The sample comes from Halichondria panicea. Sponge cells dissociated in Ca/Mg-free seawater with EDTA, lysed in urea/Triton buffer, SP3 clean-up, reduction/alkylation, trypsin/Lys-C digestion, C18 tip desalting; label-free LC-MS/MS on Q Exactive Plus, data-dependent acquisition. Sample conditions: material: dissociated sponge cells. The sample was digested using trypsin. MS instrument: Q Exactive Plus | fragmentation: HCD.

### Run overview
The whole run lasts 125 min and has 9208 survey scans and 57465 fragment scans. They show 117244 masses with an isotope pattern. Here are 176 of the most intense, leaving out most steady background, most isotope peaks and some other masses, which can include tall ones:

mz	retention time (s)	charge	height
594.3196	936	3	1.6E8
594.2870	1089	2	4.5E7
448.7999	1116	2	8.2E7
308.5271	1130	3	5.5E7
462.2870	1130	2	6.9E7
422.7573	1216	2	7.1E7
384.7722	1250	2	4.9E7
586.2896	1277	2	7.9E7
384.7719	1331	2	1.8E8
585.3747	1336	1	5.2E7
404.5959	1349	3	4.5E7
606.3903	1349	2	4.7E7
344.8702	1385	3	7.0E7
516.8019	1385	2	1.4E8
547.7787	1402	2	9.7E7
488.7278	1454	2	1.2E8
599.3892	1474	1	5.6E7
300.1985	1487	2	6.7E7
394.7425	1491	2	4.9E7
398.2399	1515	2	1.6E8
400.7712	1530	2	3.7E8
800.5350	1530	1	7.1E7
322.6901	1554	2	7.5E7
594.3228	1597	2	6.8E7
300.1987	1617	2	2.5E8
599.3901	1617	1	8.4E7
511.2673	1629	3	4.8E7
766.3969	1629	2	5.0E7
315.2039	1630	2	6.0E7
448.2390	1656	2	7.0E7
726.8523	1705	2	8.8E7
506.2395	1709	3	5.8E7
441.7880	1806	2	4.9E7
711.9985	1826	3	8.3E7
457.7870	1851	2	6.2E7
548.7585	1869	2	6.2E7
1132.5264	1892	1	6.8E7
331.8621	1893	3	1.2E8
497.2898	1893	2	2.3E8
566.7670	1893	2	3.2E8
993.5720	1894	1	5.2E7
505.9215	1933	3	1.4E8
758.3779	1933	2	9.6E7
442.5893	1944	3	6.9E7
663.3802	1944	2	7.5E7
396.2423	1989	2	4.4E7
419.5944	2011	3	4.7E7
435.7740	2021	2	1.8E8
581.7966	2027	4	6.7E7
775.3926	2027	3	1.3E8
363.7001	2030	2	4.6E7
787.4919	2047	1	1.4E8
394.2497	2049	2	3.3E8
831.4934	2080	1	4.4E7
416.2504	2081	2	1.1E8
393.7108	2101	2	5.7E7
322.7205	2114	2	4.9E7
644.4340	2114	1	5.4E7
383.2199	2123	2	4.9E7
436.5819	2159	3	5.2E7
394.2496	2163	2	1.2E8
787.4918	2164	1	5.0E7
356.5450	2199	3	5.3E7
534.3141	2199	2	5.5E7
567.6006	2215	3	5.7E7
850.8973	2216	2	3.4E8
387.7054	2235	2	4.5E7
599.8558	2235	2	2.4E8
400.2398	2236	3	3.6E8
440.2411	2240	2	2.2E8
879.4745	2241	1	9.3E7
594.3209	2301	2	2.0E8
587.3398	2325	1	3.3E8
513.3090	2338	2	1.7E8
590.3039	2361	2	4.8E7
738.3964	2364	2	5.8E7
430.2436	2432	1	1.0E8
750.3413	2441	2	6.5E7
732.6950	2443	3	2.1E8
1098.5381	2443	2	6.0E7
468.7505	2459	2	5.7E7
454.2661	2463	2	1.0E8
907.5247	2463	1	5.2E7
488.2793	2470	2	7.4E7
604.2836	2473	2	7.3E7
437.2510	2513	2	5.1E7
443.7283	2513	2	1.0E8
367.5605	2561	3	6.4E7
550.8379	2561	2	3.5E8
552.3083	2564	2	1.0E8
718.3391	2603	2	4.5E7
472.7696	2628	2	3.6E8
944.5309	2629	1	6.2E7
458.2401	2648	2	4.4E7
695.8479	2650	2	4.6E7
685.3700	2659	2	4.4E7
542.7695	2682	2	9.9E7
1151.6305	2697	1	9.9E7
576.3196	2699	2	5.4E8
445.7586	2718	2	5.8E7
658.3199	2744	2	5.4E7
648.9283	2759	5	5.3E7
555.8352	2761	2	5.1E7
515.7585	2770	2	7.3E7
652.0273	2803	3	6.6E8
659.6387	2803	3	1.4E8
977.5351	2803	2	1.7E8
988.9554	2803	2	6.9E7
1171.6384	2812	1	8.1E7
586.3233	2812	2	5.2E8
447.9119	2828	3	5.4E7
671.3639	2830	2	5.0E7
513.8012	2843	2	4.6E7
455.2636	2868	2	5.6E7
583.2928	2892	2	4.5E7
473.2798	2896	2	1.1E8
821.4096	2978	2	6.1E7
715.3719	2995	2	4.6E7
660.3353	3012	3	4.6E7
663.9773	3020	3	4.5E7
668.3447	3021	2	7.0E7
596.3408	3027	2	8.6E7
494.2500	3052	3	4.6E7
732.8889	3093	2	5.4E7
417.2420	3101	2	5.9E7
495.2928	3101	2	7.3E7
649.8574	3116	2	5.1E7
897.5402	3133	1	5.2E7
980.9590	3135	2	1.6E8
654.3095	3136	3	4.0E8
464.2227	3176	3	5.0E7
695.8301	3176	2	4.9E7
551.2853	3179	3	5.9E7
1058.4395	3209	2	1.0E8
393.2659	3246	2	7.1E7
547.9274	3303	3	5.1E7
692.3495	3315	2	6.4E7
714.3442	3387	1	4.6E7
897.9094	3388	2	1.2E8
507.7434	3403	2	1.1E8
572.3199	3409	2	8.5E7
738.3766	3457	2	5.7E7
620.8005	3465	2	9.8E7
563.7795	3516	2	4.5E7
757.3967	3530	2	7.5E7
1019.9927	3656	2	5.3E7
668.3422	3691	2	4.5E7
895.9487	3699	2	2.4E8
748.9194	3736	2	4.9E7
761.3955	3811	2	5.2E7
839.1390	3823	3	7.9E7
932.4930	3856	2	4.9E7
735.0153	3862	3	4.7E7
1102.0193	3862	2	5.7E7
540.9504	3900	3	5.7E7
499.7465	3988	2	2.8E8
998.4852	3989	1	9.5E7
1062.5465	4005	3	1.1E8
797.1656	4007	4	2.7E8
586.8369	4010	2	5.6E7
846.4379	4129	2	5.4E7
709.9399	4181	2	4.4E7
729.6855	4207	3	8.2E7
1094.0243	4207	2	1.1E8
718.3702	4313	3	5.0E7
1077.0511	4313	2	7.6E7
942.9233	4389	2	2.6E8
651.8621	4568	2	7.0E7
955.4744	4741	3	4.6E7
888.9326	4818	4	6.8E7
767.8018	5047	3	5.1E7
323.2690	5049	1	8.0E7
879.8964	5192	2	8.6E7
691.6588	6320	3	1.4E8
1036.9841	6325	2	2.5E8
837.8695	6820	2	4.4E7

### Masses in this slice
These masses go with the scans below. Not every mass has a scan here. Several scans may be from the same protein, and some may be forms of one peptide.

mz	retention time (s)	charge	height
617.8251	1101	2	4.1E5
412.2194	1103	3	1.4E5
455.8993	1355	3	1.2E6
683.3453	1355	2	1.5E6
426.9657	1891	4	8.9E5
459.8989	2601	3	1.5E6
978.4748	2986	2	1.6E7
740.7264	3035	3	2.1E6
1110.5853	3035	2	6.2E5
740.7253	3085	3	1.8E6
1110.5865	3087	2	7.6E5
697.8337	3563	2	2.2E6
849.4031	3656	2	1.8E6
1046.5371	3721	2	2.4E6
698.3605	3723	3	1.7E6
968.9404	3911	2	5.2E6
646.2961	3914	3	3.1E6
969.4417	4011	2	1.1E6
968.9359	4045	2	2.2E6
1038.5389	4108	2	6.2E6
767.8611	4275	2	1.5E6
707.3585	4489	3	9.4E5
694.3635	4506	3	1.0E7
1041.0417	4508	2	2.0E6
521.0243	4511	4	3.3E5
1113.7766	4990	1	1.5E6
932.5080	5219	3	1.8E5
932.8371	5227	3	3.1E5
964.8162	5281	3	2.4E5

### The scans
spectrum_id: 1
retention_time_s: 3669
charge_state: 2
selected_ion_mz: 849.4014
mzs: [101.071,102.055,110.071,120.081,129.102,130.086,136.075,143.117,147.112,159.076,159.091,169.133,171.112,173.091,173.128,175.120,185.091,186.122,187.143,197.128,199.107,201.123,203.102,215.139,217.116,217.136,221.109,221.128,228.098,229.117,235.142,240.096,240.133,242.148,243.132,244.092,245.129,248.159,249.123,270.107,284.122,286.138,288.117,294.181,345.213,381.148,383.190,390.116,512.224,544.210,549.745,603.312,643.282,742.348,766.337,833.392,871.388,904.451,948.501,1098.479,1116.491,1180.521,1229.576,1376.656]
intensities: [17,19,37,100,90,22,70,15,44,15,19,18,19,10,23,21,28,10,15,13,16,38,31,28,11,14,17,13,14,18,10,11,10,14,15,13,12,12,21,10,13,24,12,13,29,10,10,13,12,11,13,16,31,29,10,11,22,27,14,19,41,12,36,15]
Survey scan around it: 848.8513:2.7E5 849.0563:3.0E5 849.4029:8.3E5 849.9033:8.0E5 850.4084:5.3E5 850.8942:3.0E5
Identified fragments: 221.109 = y2 | 381.148 = b4 | 544.210 = b5 | 643.282 = b6 | 742.348 = b7 | 871.388 = b8 | 1116.491 = b11 | 1229.576 = b12 | 1376.656 = b13 | 102.055 = y1-H2O | 203.102 = y2-H2O | 1098.479 = b11-H2O | 549.745 = b11-H2O^2+ | 244.092 = int(GAD) | 110.071 = imm(H) | 120.081 = imm(F) | 136.075 = imm(Y)
Shortlist: {"HGADYVVESTGIFTTT": "almost certain"}

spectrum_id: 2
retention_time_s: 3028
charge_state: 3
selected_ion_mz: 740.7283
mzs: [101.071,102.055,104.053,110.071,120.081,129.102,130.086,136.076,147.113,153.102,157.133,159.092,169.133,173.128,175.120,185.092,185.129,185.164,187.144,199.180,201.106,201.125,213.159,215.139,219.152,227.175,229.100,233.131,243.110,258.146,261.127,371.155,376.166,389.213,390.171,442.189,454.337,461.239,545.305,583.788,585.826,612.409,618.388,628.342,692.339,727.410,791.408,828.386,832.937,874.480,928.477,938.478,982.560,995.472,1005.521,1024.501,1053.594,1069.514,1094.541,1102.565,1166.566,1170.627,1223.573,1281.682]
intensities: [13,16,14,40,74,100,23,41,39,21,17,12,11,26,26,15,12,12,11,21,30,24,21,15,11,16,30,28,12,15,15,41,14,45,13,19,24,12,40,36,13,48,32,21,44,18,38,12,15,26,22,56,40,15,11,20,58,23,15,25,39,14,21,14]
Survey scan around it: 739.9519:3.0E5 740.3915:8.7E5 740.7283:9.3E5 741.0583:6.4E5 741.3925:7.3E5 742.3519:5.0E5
Identified fragments: 147.113 = y1 | 389.213 = y3 | 545.305 = y5 | 692.339 = y6 | 791.408 = y7 | 938.478 = y8 | 1069.514 = y9 | 1166.566 = y10 | 583.788 = y10^2+ | 454.337 = b4 | 612.409 = b6 | 982.560 = b10 | 1053.594 = b11 | 1281.682 = b13 | 129.102 = y1-H2O | 130.086 = y1-NH3 | 258.146 = y2-NH3 | 628.342 = y6-CH4SO | 727.410 = y7-CH4SO | 874.480 = y8-CH4SO | 1005.521 = y9-CH4SO | 1102.565 = y10-CH4SO | 173.128 = int(IS-CO) | 185.092 = int(PS) | 185.164 = int(VI-CO) | 199.180 = int(II-CO) | 201.106 = int(PM-CO) | 201.125 = int(IS) | 213.159 = int(VI) | 227.175 = int(II) | 229.100 = int(PM) | 243.110 = int(NQ) | 371.155 = int(PSAD) | 376.166 = int(PMF) | 442.189 = int(PSADA) | 101.071 = imm(Q) | 104.053 = imm(M) | 120.081 = imm(F)
Shortlist: {"KVIISAPSADAPMFVM[Oxidation]GVNQK via the M+1 peak": "almost certain"}

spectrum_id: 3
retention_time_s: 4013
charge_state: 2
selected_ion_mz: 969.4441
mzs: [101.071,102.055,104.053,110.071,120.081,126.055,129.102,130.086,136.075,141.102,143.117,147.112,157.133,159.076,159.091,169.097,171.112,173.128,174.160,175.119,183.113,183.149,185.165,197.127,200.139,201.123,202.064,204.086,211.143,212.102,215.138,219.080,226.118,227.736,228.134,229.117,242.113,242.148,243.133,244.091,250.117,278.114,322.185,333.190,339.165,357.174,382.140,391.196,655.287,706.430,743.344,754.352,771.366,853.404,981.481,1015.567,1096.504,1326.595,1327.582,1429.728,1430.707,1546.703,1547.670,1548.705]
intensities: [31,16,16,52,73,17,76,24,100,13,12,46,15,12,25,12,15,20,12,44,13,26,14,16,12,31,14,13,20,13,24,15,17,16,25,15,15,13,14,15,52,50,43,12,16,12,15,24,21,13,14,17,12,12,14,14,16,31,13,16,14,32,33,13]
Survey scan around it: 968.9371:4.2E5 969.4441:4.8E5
Identified fragments: 175.119 = y1 | 322.185 = y2 | 655.287 = y5 | 754.352 = y6 | 981.481 = y8 | 1096.504 = y9 | 1326.595 = y11 | 1546.703 = y13 | 278.114 = b2 | 391.196 = b3 | 250.117 = a2 | 101.071 = imm(Q) | 102.055 = imm(E) | 104.053 = imm(M) | 120.081 = imm(F) | 136.075 = imm(Y)
Shortlist: {"NYIGYTEDQVVSMDFR via the M+1 peak": "almost certain"}

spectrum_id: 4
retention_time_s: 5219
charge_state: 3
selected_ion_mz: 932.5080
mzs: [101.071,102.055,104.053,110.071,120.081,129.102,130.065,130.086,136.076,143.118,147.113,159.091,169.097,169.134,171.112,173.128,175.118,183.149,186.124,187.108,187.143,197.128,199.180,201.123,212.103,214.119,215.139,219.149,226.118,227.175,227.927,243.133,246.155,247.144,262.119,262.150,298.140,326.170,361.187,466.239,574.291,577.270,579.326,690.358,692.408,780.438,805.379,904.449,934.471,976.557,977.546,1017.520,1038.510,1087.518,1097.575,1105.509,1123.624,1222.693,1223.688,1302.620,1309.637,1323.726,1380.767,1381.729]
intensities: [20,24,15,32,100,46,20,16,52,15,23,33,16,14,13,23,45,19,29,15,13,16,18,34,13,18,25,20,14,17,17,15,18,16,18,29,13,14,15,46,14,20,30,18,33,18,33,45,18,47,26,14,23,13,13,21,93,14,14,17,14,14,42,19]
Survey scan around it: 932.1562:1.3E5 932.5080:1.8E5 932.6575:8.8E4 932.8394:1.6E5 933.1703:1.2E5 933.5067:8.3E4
Identified fragments: 175.118 = y1 | 246.155 = y2 | 466.239 = y4 | 579.326 = y5 | 692.408 = y6 | 976.557 = y9 | 1123.624 = y10 | 1222.693 = y11 | 1323.726 = y12 | 1380.767 = y13 | 247.144 = b2 | 574.291 = b7 | 219.149 = a2 | 120.081 = imm(F) | 136.076 = imm(Y) | 1223.688 = y11 isotope
Shortlist: {"FVGAGAASIGAAGSGAGIGTVFGNLIIGYAR": "highly likely"}

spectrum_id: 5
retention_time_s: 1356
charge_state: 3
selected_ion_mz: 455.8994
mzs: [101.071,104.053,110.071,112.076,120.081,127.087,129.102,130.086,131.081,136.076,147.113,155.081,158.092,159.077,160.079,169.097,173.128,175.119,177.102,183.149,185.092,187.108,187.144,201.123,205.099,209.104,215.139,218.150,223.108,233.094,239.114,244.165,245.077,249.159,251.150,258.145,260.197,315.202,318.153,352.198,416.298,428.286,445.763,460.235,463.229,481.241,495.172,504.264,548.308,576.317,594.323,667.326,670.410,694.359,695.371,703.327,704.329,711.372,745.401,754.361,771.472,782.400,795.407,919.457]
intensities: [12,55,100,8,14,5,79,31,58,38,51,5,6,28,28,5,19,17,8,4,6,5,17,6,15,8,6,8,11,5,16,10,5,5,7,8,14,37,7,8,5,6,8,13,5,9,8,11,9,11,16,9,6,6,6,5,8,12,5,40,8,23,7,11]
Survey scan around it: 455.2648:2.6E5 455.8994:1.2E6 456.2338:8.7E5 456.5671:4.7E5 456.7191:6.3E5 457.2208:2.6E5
Identified fragments: 147.113 = y1 | 548.308 = y5 | 711.372 = y6 | 782.400 = y7 | 919.457 = y8 | 460.235 = y8^2+ | 233.094 = b2 | 129.102 = y1-H2O | 130.086 = y1-NH3 | 258.145 = y2-NH3 | 205.099 = a2 | 352.198 = int(TIH) | 101.071 = imm(Q) | 104.053 = imm(M) | 110.071 = imm(H) | 136.076 = imm(Y)
Shortlist: {"MTTIHAYTATQK": "almost certain"}

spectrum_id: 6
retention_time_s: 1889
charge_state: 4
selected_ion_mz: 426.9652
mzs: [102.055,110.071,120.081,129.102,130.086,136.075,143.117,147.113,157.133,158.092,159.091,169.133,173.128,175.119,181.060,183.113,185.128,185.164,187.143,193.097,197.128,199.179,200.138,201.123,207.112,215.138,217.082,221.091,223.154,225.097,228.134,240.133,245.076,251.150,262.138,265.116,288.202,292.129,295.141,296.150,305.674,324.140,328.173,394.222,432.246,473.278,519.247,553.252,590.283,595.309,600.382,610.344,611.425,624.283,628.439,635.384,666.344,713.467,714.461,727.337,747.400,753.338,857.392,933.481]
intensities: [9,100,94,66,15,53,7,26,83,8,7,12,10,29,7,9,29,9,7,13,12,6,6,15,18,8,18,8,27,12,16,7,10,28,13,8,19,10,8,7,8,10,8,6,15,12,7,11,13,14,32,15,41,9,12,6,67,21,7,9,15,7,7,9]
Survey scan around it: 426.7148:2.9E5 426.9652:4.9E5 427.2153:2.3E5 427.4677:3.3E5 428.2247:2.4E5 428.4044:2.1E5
Identified fragments: 175.119 = y1 | 288.202 = y2 | 473.278 = y4 | 610.344 = y5 | 305.674 = y5^2+ | 747.400 = y6 | 933.481 = y7 | 158.092 = y1-NH3 | 201.123 = a2 | 102.055 = imm(E) | 110.071 = imm(H) | 136.075 = imm(Y) | 159.091 = imm(W)
Shortlist: {"IDEYLHWHHANLR via the M+1 peak": "highly likely"}

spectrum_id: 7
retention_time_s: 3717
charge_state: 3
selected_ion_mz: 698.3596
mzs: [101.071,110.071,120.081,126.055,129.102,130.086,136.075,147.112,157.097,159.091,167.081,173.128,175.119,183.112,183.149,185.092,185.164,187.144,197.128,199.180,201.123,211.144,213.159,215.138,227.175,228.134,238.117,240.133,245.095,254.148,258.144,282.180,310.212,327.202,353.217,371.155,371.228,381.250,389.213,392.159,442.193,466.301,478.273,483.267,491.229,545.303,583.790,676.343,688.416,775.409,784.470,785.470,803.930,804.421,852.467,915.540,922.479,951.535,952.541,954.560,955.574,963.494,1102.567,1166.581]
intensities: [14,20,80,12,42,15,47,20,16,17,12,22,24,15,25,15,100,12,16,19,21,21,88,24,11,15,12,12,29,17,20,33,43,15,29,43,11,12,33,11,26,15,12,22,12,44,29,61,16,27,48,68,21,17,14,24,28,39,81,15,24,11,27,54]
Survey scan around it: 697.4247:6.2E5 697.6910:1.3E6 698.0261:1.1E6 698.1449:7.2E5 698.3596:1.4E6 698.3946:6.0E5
Identified fragments: 147.112 = y1 | 389.213 = y3 | 545.303 = y5 | 676.343 = y6 | 775.409 = y7 | 922.479 = y8 | 583.790 = y10^2+ | 213.159 = b2 | 129.102 = y1-H2O | 130.086 = y1-NH3 | 258.144 = y2-NH3 | 1102.567 = y10-CH4SO | 466.301 = b5-H2O | 185.164 = a2 | 371.155 = int(PSAD) | 392.159 = int(PM[Oxidation]F) | 442.193 = int(PSADA) | 491.229 = int(PM[Oxidation]FV) | 101.071 = imm(Q) | 120.081 = imm(F)
Shortlist: {"VIISAPSADAPM[Oxidation]FVMGVNQK via the M+2 peak": "highly likely"}

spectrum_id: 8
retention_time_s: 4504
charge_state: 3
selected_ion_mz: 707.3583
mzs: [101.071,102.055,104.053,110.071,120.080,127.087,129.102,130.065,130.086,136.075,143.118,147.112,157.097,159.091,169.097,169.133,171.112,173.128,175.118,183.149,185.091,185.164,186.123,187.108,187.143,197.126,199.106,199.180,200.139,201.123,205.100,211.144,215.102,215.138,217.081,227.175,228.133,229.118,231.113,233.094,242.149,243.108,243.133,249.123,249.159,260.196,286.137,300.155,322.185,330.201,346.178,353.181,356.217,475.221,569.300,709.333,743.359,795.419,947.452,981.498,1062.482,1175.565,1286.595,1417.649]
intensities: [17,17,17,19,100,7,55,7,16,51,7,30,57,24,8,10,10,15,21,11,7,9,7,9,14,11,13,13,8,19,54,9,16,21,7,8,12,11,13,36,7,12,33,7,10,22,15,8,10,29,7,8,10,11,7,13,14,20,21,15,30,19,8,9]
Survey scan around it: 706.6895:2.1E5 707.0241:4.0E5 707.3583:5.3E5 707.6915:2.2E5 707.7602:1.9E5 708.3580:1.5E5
Identified fragments: 147.112 = y1 | 260.196 = y2 | 569.300 = y5 | 743.359 = y7 | 947.452 = y9 | 1062.482 = y10 | 1175.565 = y11 | 709.333 = y13^2+ | 233.094 = b2 | 346.178 = b3 | 475.221 = b4 | 129.102 = y1-H2O | 130.086 = y1-NH3 | 1286.595 = y12-NH3 | 205.100 = a2 | 286.137 = int(LDG) | 356.217 = int(LEL) | 101.071 = imm(Q) | 102.055 = imm(E) | 104.053 = imm(M) | 110.071 = imm(H) | 120.080 = imm(F)
Shortlist: {"TMLELLNQLDGFSSHGDIK via the M+2 peak": "almost certain"}

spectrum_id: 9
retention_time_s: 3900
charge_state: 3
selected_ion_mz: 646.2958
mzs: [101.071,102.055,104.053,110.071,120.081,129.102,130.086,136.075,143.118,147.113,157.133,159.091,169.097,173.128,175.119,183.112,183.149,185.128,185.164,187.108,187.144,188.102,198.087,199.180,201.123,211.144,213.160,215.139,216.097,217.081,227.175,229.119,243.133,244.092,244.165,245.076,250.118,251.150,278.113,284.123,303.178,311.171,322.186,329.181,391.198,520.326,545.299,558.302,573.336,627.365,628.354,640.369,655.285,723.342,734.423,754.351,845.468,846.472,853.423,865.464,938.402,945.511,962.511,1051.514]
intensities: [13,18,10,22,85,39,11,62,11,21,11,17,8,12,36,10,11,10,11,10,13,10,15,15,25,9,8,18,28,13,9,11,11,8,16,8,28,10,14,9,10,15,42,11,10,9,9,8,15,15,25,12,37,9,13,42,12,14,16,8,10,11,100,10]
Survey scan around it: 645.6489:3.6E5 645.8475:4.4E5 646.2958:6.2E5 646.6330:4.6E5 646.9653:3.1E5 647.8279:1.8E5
Identified fragments: 175.119 = y1 | 322.186 = y2 | 655.285 = y5 | 754.351 = y6 | 853.423 = y7 | 278.113 = b2 | 391.198 = b3 | 250.118 = a2 | 101.071 = imm(Q) | 102.055 = imm(E) | 104.053 = imm(M) | 120.081 = imm(F) | 136.075 = imm(Y)
Shortlist: {"NYIGYTEDQVVSMDFR": "highly likely"}

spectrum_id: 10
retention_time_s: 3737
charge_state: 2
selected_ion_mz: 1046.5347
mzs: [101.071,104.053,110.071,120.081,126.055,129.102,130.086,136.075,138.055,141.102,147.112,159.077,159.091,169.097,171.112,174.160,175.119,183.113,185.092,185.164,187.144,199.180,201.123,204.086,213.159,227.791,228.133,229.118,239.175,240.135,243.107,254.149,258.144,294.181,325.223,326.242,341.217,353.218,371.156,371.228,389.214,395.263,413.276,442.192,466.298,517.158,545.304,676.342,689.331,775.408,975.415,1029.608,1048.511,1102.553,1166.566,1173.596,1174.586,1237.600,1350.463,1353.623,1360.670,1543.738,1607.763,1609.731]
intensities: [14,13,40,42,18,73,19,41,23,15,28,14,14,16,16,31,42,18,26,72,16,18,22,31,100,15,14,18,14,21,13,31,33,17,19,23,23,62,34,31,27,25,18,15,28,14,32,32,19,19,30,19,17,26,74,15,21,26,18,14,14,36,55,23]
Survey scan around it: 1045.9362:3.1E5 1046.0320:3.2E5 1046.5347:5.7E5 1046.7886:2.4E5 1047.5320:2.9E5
Identified fragments: 147.112 = y1 | 389.214 = y3 | 545.304 = y5 | 676.342 = y6 | 775.408 = y7 | 1166.566 = y10 | 1237.600 = y11 | 1607.763 = y15 | 213.159 = b2 | 326.242 = b3 | 413.276 = b4 | 129.102 = y1-H2O | 130.086 = y1-NH3 | 258.144 = y2-NH3 | 395.263 = b4-H2O | 466.298 = b5-H2O | 185.164 = a2 | 371.156 = int(PSAD) | 442.192 = int(PSADA) | 101.071 = imm(Q) | 104.053 = imm(M) | 120.081 = imm(F)
Shortlist: {"VIISAPSADAPM[Oxidation]FVMGVNQK via the M+1 peak": "almost certain"}

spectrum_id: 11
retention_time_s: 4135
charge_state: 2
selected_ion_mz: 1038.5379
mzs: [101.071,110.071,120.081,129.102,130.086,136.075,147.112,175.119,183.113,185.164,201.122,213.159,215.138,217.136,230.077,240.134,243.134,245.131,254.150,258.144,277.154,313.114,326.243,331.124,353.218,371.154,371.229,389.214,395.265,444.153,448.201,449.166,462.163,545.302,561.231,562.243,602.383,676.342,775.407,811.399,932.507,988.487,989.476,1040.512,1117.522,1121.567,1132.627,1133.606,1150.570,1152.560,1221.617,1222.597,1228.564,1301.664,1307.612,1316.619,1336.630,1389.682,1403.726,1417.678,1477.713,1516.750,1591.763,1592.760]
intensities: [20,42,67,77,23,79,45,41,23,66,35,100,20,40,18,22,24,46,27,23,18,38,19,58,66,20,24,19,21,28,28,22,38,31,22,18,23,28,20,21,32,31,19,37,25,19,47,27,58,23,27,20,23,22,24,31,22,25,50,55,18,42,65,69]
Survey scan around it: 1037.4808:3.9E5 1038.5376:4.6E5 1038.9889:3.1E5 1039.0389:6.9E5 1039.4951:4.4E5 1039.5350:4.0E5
Identified fragments: 147.112 = y1 | 389.214 = y3 | 545.302 = y5 | 676.342 = y6 | 775.407 = y7 | 1150.570 = y10 | 1221.617 = y11 | 1336.630 = y12 | 1591.763 = y15 | 988.487 = y19^2+ | 213.159 = b2 | 326.243 = b3 | 129.102 = y1-H2O | 130.086 = y1-NH3 | 258.144 = y2-NH3 | 1389.682 = y13-H2O | 395.265 = b4-H2O | 185.164 = a2 | 371.154 = int(PSAD) | 101.071 = imm(Q) | 120.081 = imm(F) | 1592.760 = y15 isotope
Shortlist: {"VIISAPSADAPMFVMGVNQK via the M+1 peak": "almost certain"}

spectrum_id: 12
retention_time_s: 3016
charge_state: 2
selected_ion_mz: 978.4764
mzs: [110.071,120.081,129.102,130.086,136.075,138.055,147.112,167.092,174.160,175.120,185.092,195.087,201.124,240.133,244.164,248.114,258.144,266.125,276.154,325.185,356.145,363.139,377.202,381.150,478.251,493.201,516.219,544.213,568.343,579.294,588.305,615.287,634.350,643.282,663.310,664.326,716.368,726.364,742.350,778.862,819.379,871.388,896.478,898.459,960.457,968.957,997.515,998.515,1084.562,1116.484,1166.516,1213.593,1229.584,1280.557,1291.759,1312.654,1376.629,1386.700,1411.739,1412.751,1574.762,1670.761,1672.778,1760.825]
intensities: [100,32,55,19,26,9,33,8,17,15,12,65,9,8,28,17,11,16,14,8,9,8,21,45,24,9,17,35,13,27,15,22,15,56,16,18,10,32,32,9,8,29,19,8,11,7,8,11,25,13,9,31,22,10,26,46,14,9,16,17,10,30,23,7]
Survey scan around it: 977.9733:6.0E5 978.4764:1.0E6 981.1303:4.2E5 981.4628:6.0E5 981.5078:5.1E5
Identified fragments: 147.112 = y1 | 276.154 = y2 | 377.202 = y3 | 478.251 = y4 | 579.294 = y5 | 726.364 = y6 | 896.478 = y8 | 997.515 = y9 | 1084.562 = y10 | 1213.593 = y11 | 1312.654 = y12 | 1411.739 = y13 | 1760.825 = y16 | 195.087 = b2 | 266.125 = b3 | 381.150 = b4 | 544.213 = b5 | 643.282 = b6 | 742.350 = b7 | 871.388 = b8 | 1116.484 = b11 | 1229.584 = b12 | 615.287 = b12^2+ | 1376.629 = b13 | 129.102 = y1-H2O | 130.086 = y1-NH3 | 258.144 = y2-H2O | 1672.778 = y15-NH3 | 248.114 = b3-H2O | 363.139 = b4-H2O | 167.092 = a2 | 516.219 = a5 | 968.957 = precursor-H2O^2+ | 110.071 = imm(H) | 120.081 = imm(F) | 136.075 = imm(Y) | 998.515 = y9 isotope | 1412.751 = y13 isotope
Shortlist: {"HGADYVVESTGIFTTTEK via the M+1 peak": "almost certain"}

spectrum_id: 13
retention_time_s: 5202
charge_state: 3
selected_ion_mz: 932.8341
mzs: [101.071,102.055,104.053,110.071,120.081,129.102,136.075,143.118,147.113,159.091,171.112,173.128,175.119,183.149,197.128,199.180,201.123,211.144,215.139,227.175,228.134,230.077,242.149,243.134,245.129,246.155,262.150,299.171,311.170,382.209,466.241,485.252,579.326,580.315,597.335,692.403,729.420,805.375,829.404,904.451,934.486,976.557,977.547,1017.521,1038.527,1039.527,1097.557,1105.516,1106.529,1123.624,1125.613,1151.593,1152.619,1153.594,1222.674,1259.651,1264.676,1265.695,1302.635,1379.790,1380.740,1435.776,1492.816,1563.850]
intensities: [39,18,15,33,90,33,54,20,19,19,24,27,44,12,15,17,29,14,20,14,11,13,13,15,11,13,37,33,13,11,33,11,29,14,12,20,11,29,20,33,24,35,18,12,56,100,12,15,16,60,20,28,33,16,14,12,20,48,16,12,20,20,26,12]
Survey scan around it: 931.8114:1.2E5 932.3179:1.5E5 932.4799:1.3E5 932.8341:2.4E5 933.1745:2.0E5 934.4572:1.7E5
Identified fragments: 175.119 = y1 | 246.155 = y2 | 466.241 = y4 | 579.326 = y5 | 692.403 = y6 | 976.557 = y9 | 1123.624 = y10 | 1222.674 = y11 | 1380.740 = y13 | 1302.635 = b17 | 485.252 = b6-H2O | 228.134 = int(VGA) | 242.149 = int(IGA) | 299.171 = int(GAGI) | 120.081 = imm(F) | 136.075 = imm(Y)
Shortlist: {"FVGAGAASIGAAGSGAGIGTVFGNLIIGYAR via the M+1 peak": "highly likely"}

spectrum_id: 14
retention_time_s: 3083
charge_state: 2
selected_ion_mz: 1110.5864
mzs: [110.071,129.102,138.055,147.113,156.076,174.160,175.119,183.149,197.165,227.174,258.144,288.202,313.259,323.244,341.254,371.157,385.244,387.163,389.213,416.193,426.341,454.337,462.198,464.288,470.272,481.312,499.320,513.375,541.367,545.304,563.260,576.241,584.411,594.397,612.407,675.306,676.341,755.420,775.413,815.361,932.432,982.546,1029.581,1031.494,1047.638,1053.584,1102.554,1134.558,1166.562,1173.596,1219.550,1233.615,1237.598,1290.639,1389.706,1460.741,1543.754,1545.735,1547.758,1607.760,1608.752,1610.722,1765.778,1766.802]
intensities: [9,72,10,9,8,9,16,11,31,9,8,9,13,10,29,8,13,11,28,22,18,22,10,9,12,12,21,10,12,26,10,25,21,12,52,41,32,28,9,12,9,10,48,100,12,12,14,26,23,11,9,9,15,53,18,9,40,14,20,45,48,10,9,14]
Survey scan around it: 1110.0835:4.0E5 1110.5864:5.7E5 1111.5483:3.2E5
Identified fragments: 147.113 = y1 | 389.213 = y3 | 545.304 = y5 | 676.341 = y6 | 775.413 = y7 | 1166.562 = y10 | 1237.598 = y11 | 1607.760 = y15 | 341.254 = b3 | 454.337 = b4 | 541.367 = b5 | 612.407 = b6 | 982.546 = b10 | 1053.584 = b11 | 129.102 = y1-H2O | 258.144 = y2-NH3 | 470.272 = y4-H2O | 1543.754 = y15-CH4SO | 323.244 = b3-H2O | 594.397 = b6-H2O | 313.259 = a3 | 426.341 = a4 | 513.375 = a5 | 584.411 = a6 | 371.157 = int(PSAD) | 385.244 = int(IISA) | 1608.752 = y15 isotope
Shortlist: {"KVIISAPSADAPM[Oxidation]FVMGVNQK via the M+1 peak": "almost certain"}

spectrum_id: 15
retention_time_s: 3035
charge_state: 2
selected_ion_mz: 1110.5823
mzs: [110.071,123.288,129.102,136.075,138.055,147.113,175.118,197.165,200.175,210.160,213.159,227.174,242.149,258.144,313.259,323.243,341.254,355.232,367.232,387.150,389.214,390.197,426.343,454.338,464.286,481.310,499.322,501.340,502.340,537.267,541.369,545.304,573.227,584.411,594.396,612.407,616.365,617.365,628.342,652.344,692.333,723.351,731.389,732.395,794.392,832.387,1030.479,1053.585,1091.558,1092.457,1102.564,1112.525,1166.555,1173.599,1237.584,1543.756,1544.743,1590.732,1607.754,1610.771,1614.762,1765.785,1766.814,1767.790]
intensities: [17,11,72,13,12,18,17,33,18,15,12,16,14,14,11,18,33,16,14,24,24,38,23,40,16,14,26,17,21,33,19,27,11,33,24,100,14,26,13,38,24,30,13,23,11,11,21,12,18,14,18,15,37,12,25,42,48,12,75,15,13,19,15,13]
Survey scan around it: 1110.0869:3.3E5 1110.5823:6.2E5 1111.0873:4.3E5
Identified fragments: 147.113 = y1 | 389.214 = y3 | 545.304 = y5 | 692.333 = y6 | 1166.555 = y10 | 1607.754 = y15 | 341.254 = b3 | 454.338 = b4 | 541.369 = b5 | 612.407 = b6 | 1053.585 = b11 | 129.102 = y1-H2O | 258.144 = y2-NH3 | 628.342 = y6-CH4SO | 1102.564 = y10-CH4SO | 1173.599 = y11-CH4SO | 1543.756 = y15-CH4SO | 1590.732 = y15-NH3 | 210.160 = b2-H2O | 323.243 = b3-H2O | 594.396 = b6-H2O | 200.175 = a2 | 313.259 = a3 | 426.343 = a4 | 584.411 = a6
Shortlist: {"KVIISAPSADAPMFVM[Oxidation]GVNQK via the M+1 peak": "highly likely"}

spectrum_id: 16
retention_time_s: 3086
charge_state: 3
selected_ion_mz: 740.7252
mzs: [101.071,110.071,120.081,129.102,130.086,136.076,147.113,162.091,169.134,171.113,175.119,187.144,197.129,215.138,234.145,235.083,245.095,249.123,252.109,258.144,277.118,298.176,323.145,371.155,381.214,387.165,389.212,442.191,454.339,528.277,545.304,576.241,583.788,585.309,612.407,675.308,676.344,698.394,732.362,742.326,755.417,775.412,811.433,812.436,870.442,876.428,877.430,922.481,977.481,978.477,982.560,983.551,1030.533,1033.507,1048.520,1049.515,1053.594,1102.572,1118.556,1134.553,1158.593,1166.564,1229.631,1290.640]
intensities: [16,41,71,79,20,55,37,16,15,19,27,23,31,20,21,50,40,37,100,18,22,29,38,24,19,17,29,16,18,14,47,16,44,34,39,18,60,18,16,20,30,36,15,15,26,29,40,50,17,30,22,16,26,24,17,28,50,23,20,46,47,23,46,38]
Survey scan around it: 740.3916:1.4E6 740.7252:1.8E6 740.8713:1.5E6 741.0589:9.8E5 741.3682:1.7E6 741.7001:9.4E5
Identified fragments: 147.113 = y1 | 389.212 = y3 | 545.304 = y5 | 676.344 = y6 | 775.412 = y7 | 922.481 = y8 | 1166.564 = y10 | 583.788 = y10^2+ | 454.339 = b4 | 612.407 = b6 | 982.560 = b10 | 1053.594 = b11 | 129.102 = y1-H2O | 130.086 = y1-NH3 | 258.144 = y2-NH3 | 528.277 = y5-NH3 | 1102.572 = y10-CH4SO | 371.155 = int(PSAD) | 442.191 = int(PSADA) | 101.071 = imm(Q) | 120.081 = imm(F)
Shortlist: {"KVIISAPSADAPM[Oxidation]FVMGVNQK via the M+1 peak": "almost certain"}

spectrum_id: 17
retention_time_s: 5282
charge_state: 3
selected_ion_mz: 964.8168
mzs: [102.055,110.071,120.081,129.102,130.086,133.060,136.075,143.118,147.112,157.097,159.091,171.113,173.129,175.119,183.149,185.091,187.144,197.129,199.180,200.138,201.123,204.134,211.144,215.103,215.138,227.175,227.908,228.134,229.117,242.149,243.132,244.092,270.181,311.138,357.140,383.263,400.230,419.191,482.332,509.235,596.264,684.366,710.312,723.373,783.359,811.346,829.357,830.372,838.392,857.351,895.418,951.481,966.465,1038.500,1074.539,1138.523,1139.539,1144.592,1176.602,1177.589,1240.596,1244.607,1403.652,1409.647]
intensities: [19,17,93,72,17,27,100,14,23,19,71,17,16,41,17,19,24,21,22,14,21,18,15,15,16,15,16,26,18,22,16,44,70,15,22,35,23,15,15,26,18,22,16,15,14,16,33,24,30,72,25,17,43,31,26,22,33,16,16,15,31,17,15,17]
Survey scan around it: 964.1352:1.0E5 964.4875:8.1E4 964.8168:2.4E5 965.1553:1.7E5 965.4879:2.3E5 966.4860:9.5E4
Identified fragments: 147.112 = y1 | 204.134 = y2 | 509.235 = y5 | 723.373 = y7 | 838.392 = y8 | 951.481 = y9 | 1038.500 = y10 | 1139.539 = y11 | 1240.596 = y12 | 1403.652 = y13 | 157.097 = b2 | 270.181 = b3 | 383.263 = b4 | 482.332 = b5 | 130.086 = y1-NH3 | 129.102 = a2 | 419.191 = int(ISSM) | 102.055 = imm(E) | 120.081 = imm(F) | 136.075 = imm(Y)
Shortlist: {"GVLIVFEDTAVDQTYTTSLDTISSMGK via the M+1 peak": "almost certain"}

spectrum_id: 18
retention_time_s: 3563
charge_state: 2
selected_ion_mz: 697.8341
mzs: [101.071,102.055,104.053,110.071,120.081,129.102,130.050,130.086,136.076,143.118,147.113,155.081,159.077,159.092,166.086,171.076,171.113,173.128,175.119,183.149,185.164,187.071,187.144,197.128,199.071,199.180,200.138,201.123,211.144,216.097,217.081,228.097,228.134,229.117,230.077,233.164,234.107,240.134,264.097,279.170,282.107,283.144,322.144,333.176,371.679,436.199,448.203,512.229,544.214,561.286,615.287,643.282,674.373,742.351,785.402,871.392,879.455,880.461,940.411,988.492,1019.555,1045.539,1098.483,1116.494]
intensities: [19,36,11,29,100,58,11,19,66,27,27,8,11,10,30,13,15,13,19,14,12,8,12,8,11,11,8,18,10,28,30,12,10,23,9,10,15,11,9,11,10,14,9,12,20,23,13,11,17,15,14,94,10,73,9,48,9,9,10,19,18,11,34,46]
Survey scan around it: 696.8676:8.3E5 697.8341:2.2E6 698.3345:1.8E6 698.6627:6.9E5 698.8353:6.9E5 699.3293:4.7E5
Against scan 1, this peptide measures about 303.13 Da lighter. The peaks in common include scan 1's b5, b6, b7, b8 and b11.
Identified fragments: 166.086 = y1 | 279.170 = y2 | 544.214 = b5 | 643.282 = b6 | 322.144 = b6^2+ | 742.351 = b7 | 371.679 = b7^2+ | 871.392 = b8 | 436.199 = b8^2+ | 1116.494 = b11 | 615.287 = b12^2+ | 940.411 = b9-H2O | 1098.483 = b11-H2O | 143.118 = int(GI-CO) | 159.077 = int(TG) | 171.113 = int(GI) | 187.071 = int(AD) | 199.071 = int(ES-H2O) | 201.123 = int(VE-CO) | 217.081 = int(ES) | 229.117 = int(VE) | 102.055 = imm(E) | 110.071 = imm(H) | 120.081 = imm(F) | 136.076 = imm(Y)
Shortlist: {"HGADYVVESTGIF": "almost certain"}

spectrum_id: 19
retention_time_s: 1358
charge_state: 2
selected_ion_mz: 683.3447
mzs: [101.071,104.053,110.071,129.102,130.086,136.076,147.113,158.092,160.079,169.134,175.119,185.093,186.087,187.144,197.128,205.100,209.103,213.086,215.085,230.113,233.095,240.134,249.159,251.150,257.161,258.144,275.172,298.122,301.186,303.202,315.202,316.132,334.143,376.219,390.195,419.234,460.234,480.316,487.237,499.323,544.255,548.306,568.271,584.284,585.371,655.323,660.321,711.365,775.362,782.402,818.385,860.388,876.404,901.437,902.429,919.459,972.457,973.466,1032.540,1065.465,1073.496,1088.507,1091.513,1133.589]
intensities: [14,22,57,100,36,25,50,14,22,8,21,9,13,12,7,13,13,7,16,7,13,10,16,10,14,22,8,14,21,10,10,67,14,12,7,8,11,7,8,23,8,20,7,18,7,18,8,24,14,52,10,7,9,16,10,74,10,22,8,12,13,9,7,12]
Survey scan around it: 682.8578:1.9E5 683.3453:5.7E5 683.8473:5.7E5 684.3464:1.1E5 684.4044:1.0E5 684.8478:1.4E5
Same neutral mass as scan 5, in a different charge state and at about the same time. Shared peaks include scan 5's b2, y1, y5, y6, y7, y8 and y8^2+.
Identified fragments: 147.113 = y1 | 275.172 = y2 | 376.219 = y3 | 548.306 = y5 | 711.365 = y6 | 782.402 = y7 | 919.459 = y8 | 460.234 = y8^2+ | 1032.540 = y9 | 1133.589 = y10 | 233.095 = b2 | 334.143 = b3 | 584.284 = b5 | 655.323 = b6 | 818.385 = b7 | 1091.513 = b10 | 129.102 = y1-H2O | 130.086 = y1-NH3 | 257.161 = y2-H2O | 258.144 = y2-NH3 | 902.429 = y8-NH3 | 215.085 = b2-H2O | 316.132 = b3-H2O | 972.457 = b9-H2O | 1073.496 = b10-H2O | 205.100 = a2 | 209.103 = int(HA) | 230.113 = int(TQ) | 251.150 = int(IH) | 101.071 = imm(Q) | 104.053 = imm(M) | 110.071 = imm(H) | 136.076 = imm(Y)
Shortlist: {"MTTIHAYTATQK": "almost certain"}

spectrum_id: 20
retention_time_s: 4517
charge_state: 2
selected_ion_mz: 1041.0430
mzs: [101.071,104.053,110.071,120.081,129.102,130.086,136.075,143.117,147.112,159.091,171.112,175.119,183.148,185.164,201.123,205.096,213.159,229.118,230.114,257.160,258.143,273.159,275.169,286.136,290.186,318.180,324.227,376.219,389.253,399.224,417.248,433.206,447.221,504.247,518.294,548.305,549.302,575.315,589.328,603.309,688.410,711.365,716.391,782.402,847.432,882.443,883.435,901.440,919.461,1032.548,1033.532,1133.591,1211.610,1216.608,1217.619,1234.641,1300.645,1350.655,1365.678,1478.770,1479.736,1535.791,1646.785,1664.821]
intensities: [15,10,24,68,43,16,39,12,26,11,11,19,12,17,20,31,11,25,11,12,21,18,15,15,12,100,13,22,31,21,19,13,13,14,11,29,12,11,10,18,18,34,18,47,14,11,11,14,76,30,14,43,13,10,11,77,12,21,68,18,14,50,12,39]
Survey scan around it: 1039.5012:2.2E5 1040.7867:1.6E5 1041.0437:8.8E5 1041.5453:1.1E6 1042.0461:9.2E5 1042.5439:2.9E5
Against scan 5, the neutral mass is about 715.40 Da heavier. Shared peaks include scan 5's y1, y5, y6, y7 and y8.
Identified fragments: 147.112 = y1 | 275.169 = y2 | 376.219 = y3 | 548.305 = y5 | 711.365 = y6 | 782.402 = y7 | 919.461 = y8 | 1032.548 = y9 | 1133.591 = y10 | 1234.641 = y11 | 1365.678 = y12 | 1478.770 = y13 | 1535.791 = y14 | 1664.821 = y15 | 882.443 = y16^2+ | 205.096 = b2 | 318.180 = b3 | 417.248 = b4 | 603.309 = b6 | 716.391 = b7 | 847.432 = b8 | 129.102 = y1-H2O | 130.086 = y1-NH3 | 257.160 = y2-H2O | 258.143 = y2-NH3 | 901.440 = y8-H2O | 1216.608 = y11-H2O | 1217.619 = y11-NH3 | 290.186 = a3 | 389.253 = a4 | 575.315 = a6 | 143.117 = int(GI-CO) | 171.112 = int(GI) | 185.164 = int(IV-CO) | 201.123 = int(VE-CO) | 213.159 = int(IV) | 229.118 = int(VE) | 230.114 = int(TQ) | 399.224 = int(GIVE) | 101.071 = imm(Q) | 104.053 = imm(M) | 110.071 = imm(H) | 120.081 = imm(F) | 136.075 = imm(Y)
Shortlist: {"FGIVEGLMTTIHAYTATQK": "almost certain"}

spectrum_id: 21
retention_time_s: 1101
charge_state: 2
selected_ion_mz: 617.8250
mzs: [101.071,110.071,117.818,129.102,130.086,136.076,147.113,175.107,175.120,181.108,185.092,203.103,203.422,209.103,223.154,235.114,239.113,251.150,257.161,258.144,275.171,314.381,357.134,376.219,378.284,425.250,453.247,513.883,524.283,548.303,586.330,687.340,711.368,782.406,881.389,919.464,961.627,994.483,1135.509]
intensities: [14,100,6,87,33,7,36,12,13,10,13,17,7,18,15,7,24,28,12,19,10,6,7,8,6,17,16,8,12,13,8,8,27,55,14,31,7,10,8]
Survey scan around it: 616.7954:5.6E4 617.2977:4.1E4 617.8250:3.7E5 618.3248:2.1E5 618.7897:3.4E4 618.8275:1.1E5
Compared with scan 19, the neutral mass is about 131.04 Da lighter. Shared peaks include scan 19's y1, y2, y3, y5, y6, y7 and y8. Shifted by that mass: scan 19's b3 to 203.103 (b2 here), b5 to 453.247 (b4 here), b6 to 524.283 (b5 here), b7 to 687.340 (b6 here).
Identified fragments: 147.113 = y1 | 275.171 = y2 | 376.219 = y3 | 548.303 = y5 | 711.368 = y6 | 782.406 = y7 | 919.464 = y8 | 203.103 = b2 | 453.247 = b4 | 524.283 = b5 | 687.340 = b6 | 129.102 = y1-H2O | 130.086 = y1-NH3 | 257.161 = y2-H2O | 258.144 = y2-NH3 | 185.092 = b2-H2O | 175.107 = a2 | 425.250 = a4 | 181.108 = int(HA-CO) | 209.103 = int(HA) | 223.154 = int(IH-CO) | 251.150 = int(IH) | 101.071 = imm(Q) | 110.071 = imm(H) | 136.076 = imm(Y)
Shortlist: {"TTIHAYTATQK": "almost certain"}

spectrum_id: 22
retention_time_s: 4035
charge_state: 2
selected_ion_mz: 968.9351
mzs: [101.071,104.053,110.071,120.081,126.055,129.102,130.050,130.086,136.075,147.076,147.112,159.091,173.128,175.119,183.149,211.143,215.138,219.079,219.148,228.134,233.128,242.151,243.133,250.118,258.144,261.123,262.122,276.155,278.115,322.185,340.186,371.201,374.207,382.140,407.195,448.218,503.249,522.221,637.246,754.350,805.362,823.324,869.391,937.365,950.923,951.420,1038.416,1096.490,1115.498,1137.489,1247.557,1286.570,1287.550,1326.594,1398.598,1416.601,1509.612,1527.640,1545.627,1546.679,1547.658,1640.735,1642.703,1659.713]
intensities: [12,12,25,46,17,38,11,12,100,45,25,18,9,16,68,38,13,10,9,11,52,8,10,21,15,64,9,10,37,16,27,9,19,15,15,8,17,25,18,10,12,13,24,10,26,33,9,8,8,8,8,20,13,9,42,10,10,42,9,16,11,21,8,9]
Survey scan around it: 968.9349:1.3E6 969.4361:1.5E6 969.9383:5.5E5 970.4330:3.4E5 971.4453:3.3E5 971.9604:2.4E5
Same neutral mass as scan 9, at another charge, but 2 min later. Recurring here: scan 9's b2, y1, y2 and y6.
Identified fragments: 175.119 = y1 | 322.185 = y2 | 754.350 = y6 | 1096.490 = y9 | 1326.594 = y11 | 1546.679 = y13 | 278.115 = b2 | 448.218 = b4 | 250.118 = a2 | 101.071 = imm(Q) | 104.053 = imm(M) | 120.081 = imm(F) | 136.075 = imm(Y)
Shortlist: {"NYIGYTEDQVVSMDFR": "more likely than not"}

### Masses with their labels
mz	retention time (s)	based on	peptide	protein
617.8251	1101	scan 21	TTIHAYTATQK	Glyceraldehyde-3-phosphate dehydrogenase (A0A6C0SMU3)
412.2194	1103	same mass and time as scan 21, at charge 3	TTIHAYTATQK	Glyceraldehyde-3-phosphate dehydrogenase (A0A6C0SMU3)
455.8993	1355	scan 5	MTTIHAYTATQK	Glyceraldehyde-3-phosphate dehydrogenase (A0A6C0SMU3)
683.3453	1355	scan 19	MTTIHAYTATQK	Glyceraldehyde-3-phosphate dehydrogenase (A0A6C0SMU3)
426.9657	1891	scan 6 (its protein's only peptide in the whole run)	IDEYLHWHHANLR via the M+1 peak	glutathione transferase (A0A6C0SL56) (rests on one peptide)
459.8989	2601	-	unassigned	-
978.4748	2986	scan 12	HGADYVVESTGIFTTTEK via the M+1 peak	Glyceraldehyde-3-phosphate dehydrogenase (A0A6C0SMU3)
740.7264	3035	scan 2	KVIISAPSADAPMFVM[Oxidation]GVNQK via the M+1 peak	Glyceraldehyde-3-phosphate dehydrogenase (A0A6C0SMU3)
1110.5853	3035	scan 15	KVIISAPSADAPMFVM[Oxidation]GVNQK via the M+1 peak	Glyceraldehyde-3-phosphate dehydrogenase (A0A6C0SMU3)
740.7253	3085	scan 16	KVIISAPSADAPM[Oxidation]FVMGVNQK via the M+1 peak	Glyceraldehyde-3-phosphate dehydrogenase (A0A6C0SMU3)
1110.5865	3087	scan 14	KVIISAPSADAPM[Oxidation]FVMGVNQK via the M+1 peak	Glyceraldehyde-3-phosphate dehydrogenase (A0A6C0SMU3)
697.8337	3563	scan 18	HGADYVVESTGIF	Glyceraldehyde-3-phosphate dehydrogenase (A0A6C0SMU3)
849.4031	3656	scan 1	HGADYVVESTGIFTTT	Glyceraldehyde-3-phosphate dehydrogenase (A0A6C0SMU3)
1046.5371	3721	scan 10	VIISAPSADAPM[Oxidation]FVMGVNQK via the M+1 peak	Glyceraldehyde-3-phosphate dehydrogenase (A0A6C0SMU3)
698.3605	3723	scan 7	VIISAPSADAPM[Oxidation]FVMGVNQK via the M+2 peak	Glyceraldehyde-3-phosphate dehydrogenase (A0A6C0SMU3)
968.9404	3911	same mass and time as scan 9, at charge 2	NYIGYTEDQVVSMDFR	Glyceraldehyde-3-phosphate dehydrogenase (A0A6C0SMU3)
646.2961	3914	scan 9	NYIGYTEDQVVSMDFR	Glyceraldehyde-3-phosphate dehydrogenase (A0A6C0SMU3)
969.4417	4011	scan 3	NYIGYTEDQVVSMDFR via the M+1 peak	Glyceraldehyde-3-phosphate dehydrogenase (A0A6C0SMU3)
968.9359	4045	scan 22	NYIGYTEDQVVSMDFR (uncertain)	Glyceraldehyde-3-phosphate dehydrogenase (A0A6C0SMU3), if the peptide is right
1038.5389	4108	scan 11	VIISAPSADAPMFVMGVNQK via the M+1 peak	Glyceraldehyde-3-phosphate dehydrogenase (A0A6C0SMU3)
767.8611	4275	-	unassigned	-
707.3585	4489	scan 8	TMLELLNQLDGFSSHGDIK via the M+2 peak	26S proteasome regulatory subunit 6A-B (A0A3S8NUY2)
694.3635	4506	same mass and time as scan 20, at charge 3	FGIVEGLMTTIHAYTATQK	Glyceraldehyde-3-phosphate dehydrogenase (A0A6C0SMU3)
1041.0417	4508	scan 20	FGIVEGLMTTIHAYTATQK	Glyceraldehyde-3-phosphate dehydrogenase (A0A6C0SMU3)
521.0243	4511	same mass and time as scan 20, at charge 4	FGIVEGLMTTIHAYTATQK	Glyceraldehyde-3-phosphate dehydrogenase (A0A6C0SMU3)
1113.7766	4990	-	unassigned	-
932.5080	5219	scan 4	FVGAGAASIGAAGSGAGIGTVFGNLIIGYAR	atp9
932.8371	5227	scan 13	FVGAGAASIGAAGSGAGIGTVFGNLIIGYAR via the M+1 peak	atp9
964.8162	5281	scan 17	GVLIVFEDTAVDQTYTTSLDTISSMGK via the M+1 peak	26S proteasome non-ATPase regulatory subunit 11 (A0A3Q8QF44)

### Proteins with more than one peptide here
- Scans 1, 2, 3, 5, 7, 9, 10, 11, 12, 14, 15, 16, 18, 19, 20 and 21: 9 peptides of Glyceraldehyde-3-phosphate dehydrogenase (A0A6C0SMU3, Halichondria panicea). These scans cover residues 151-168, 179-199, 230-248 and 335-350 of its 398 residues. Scan 22 may belong here too.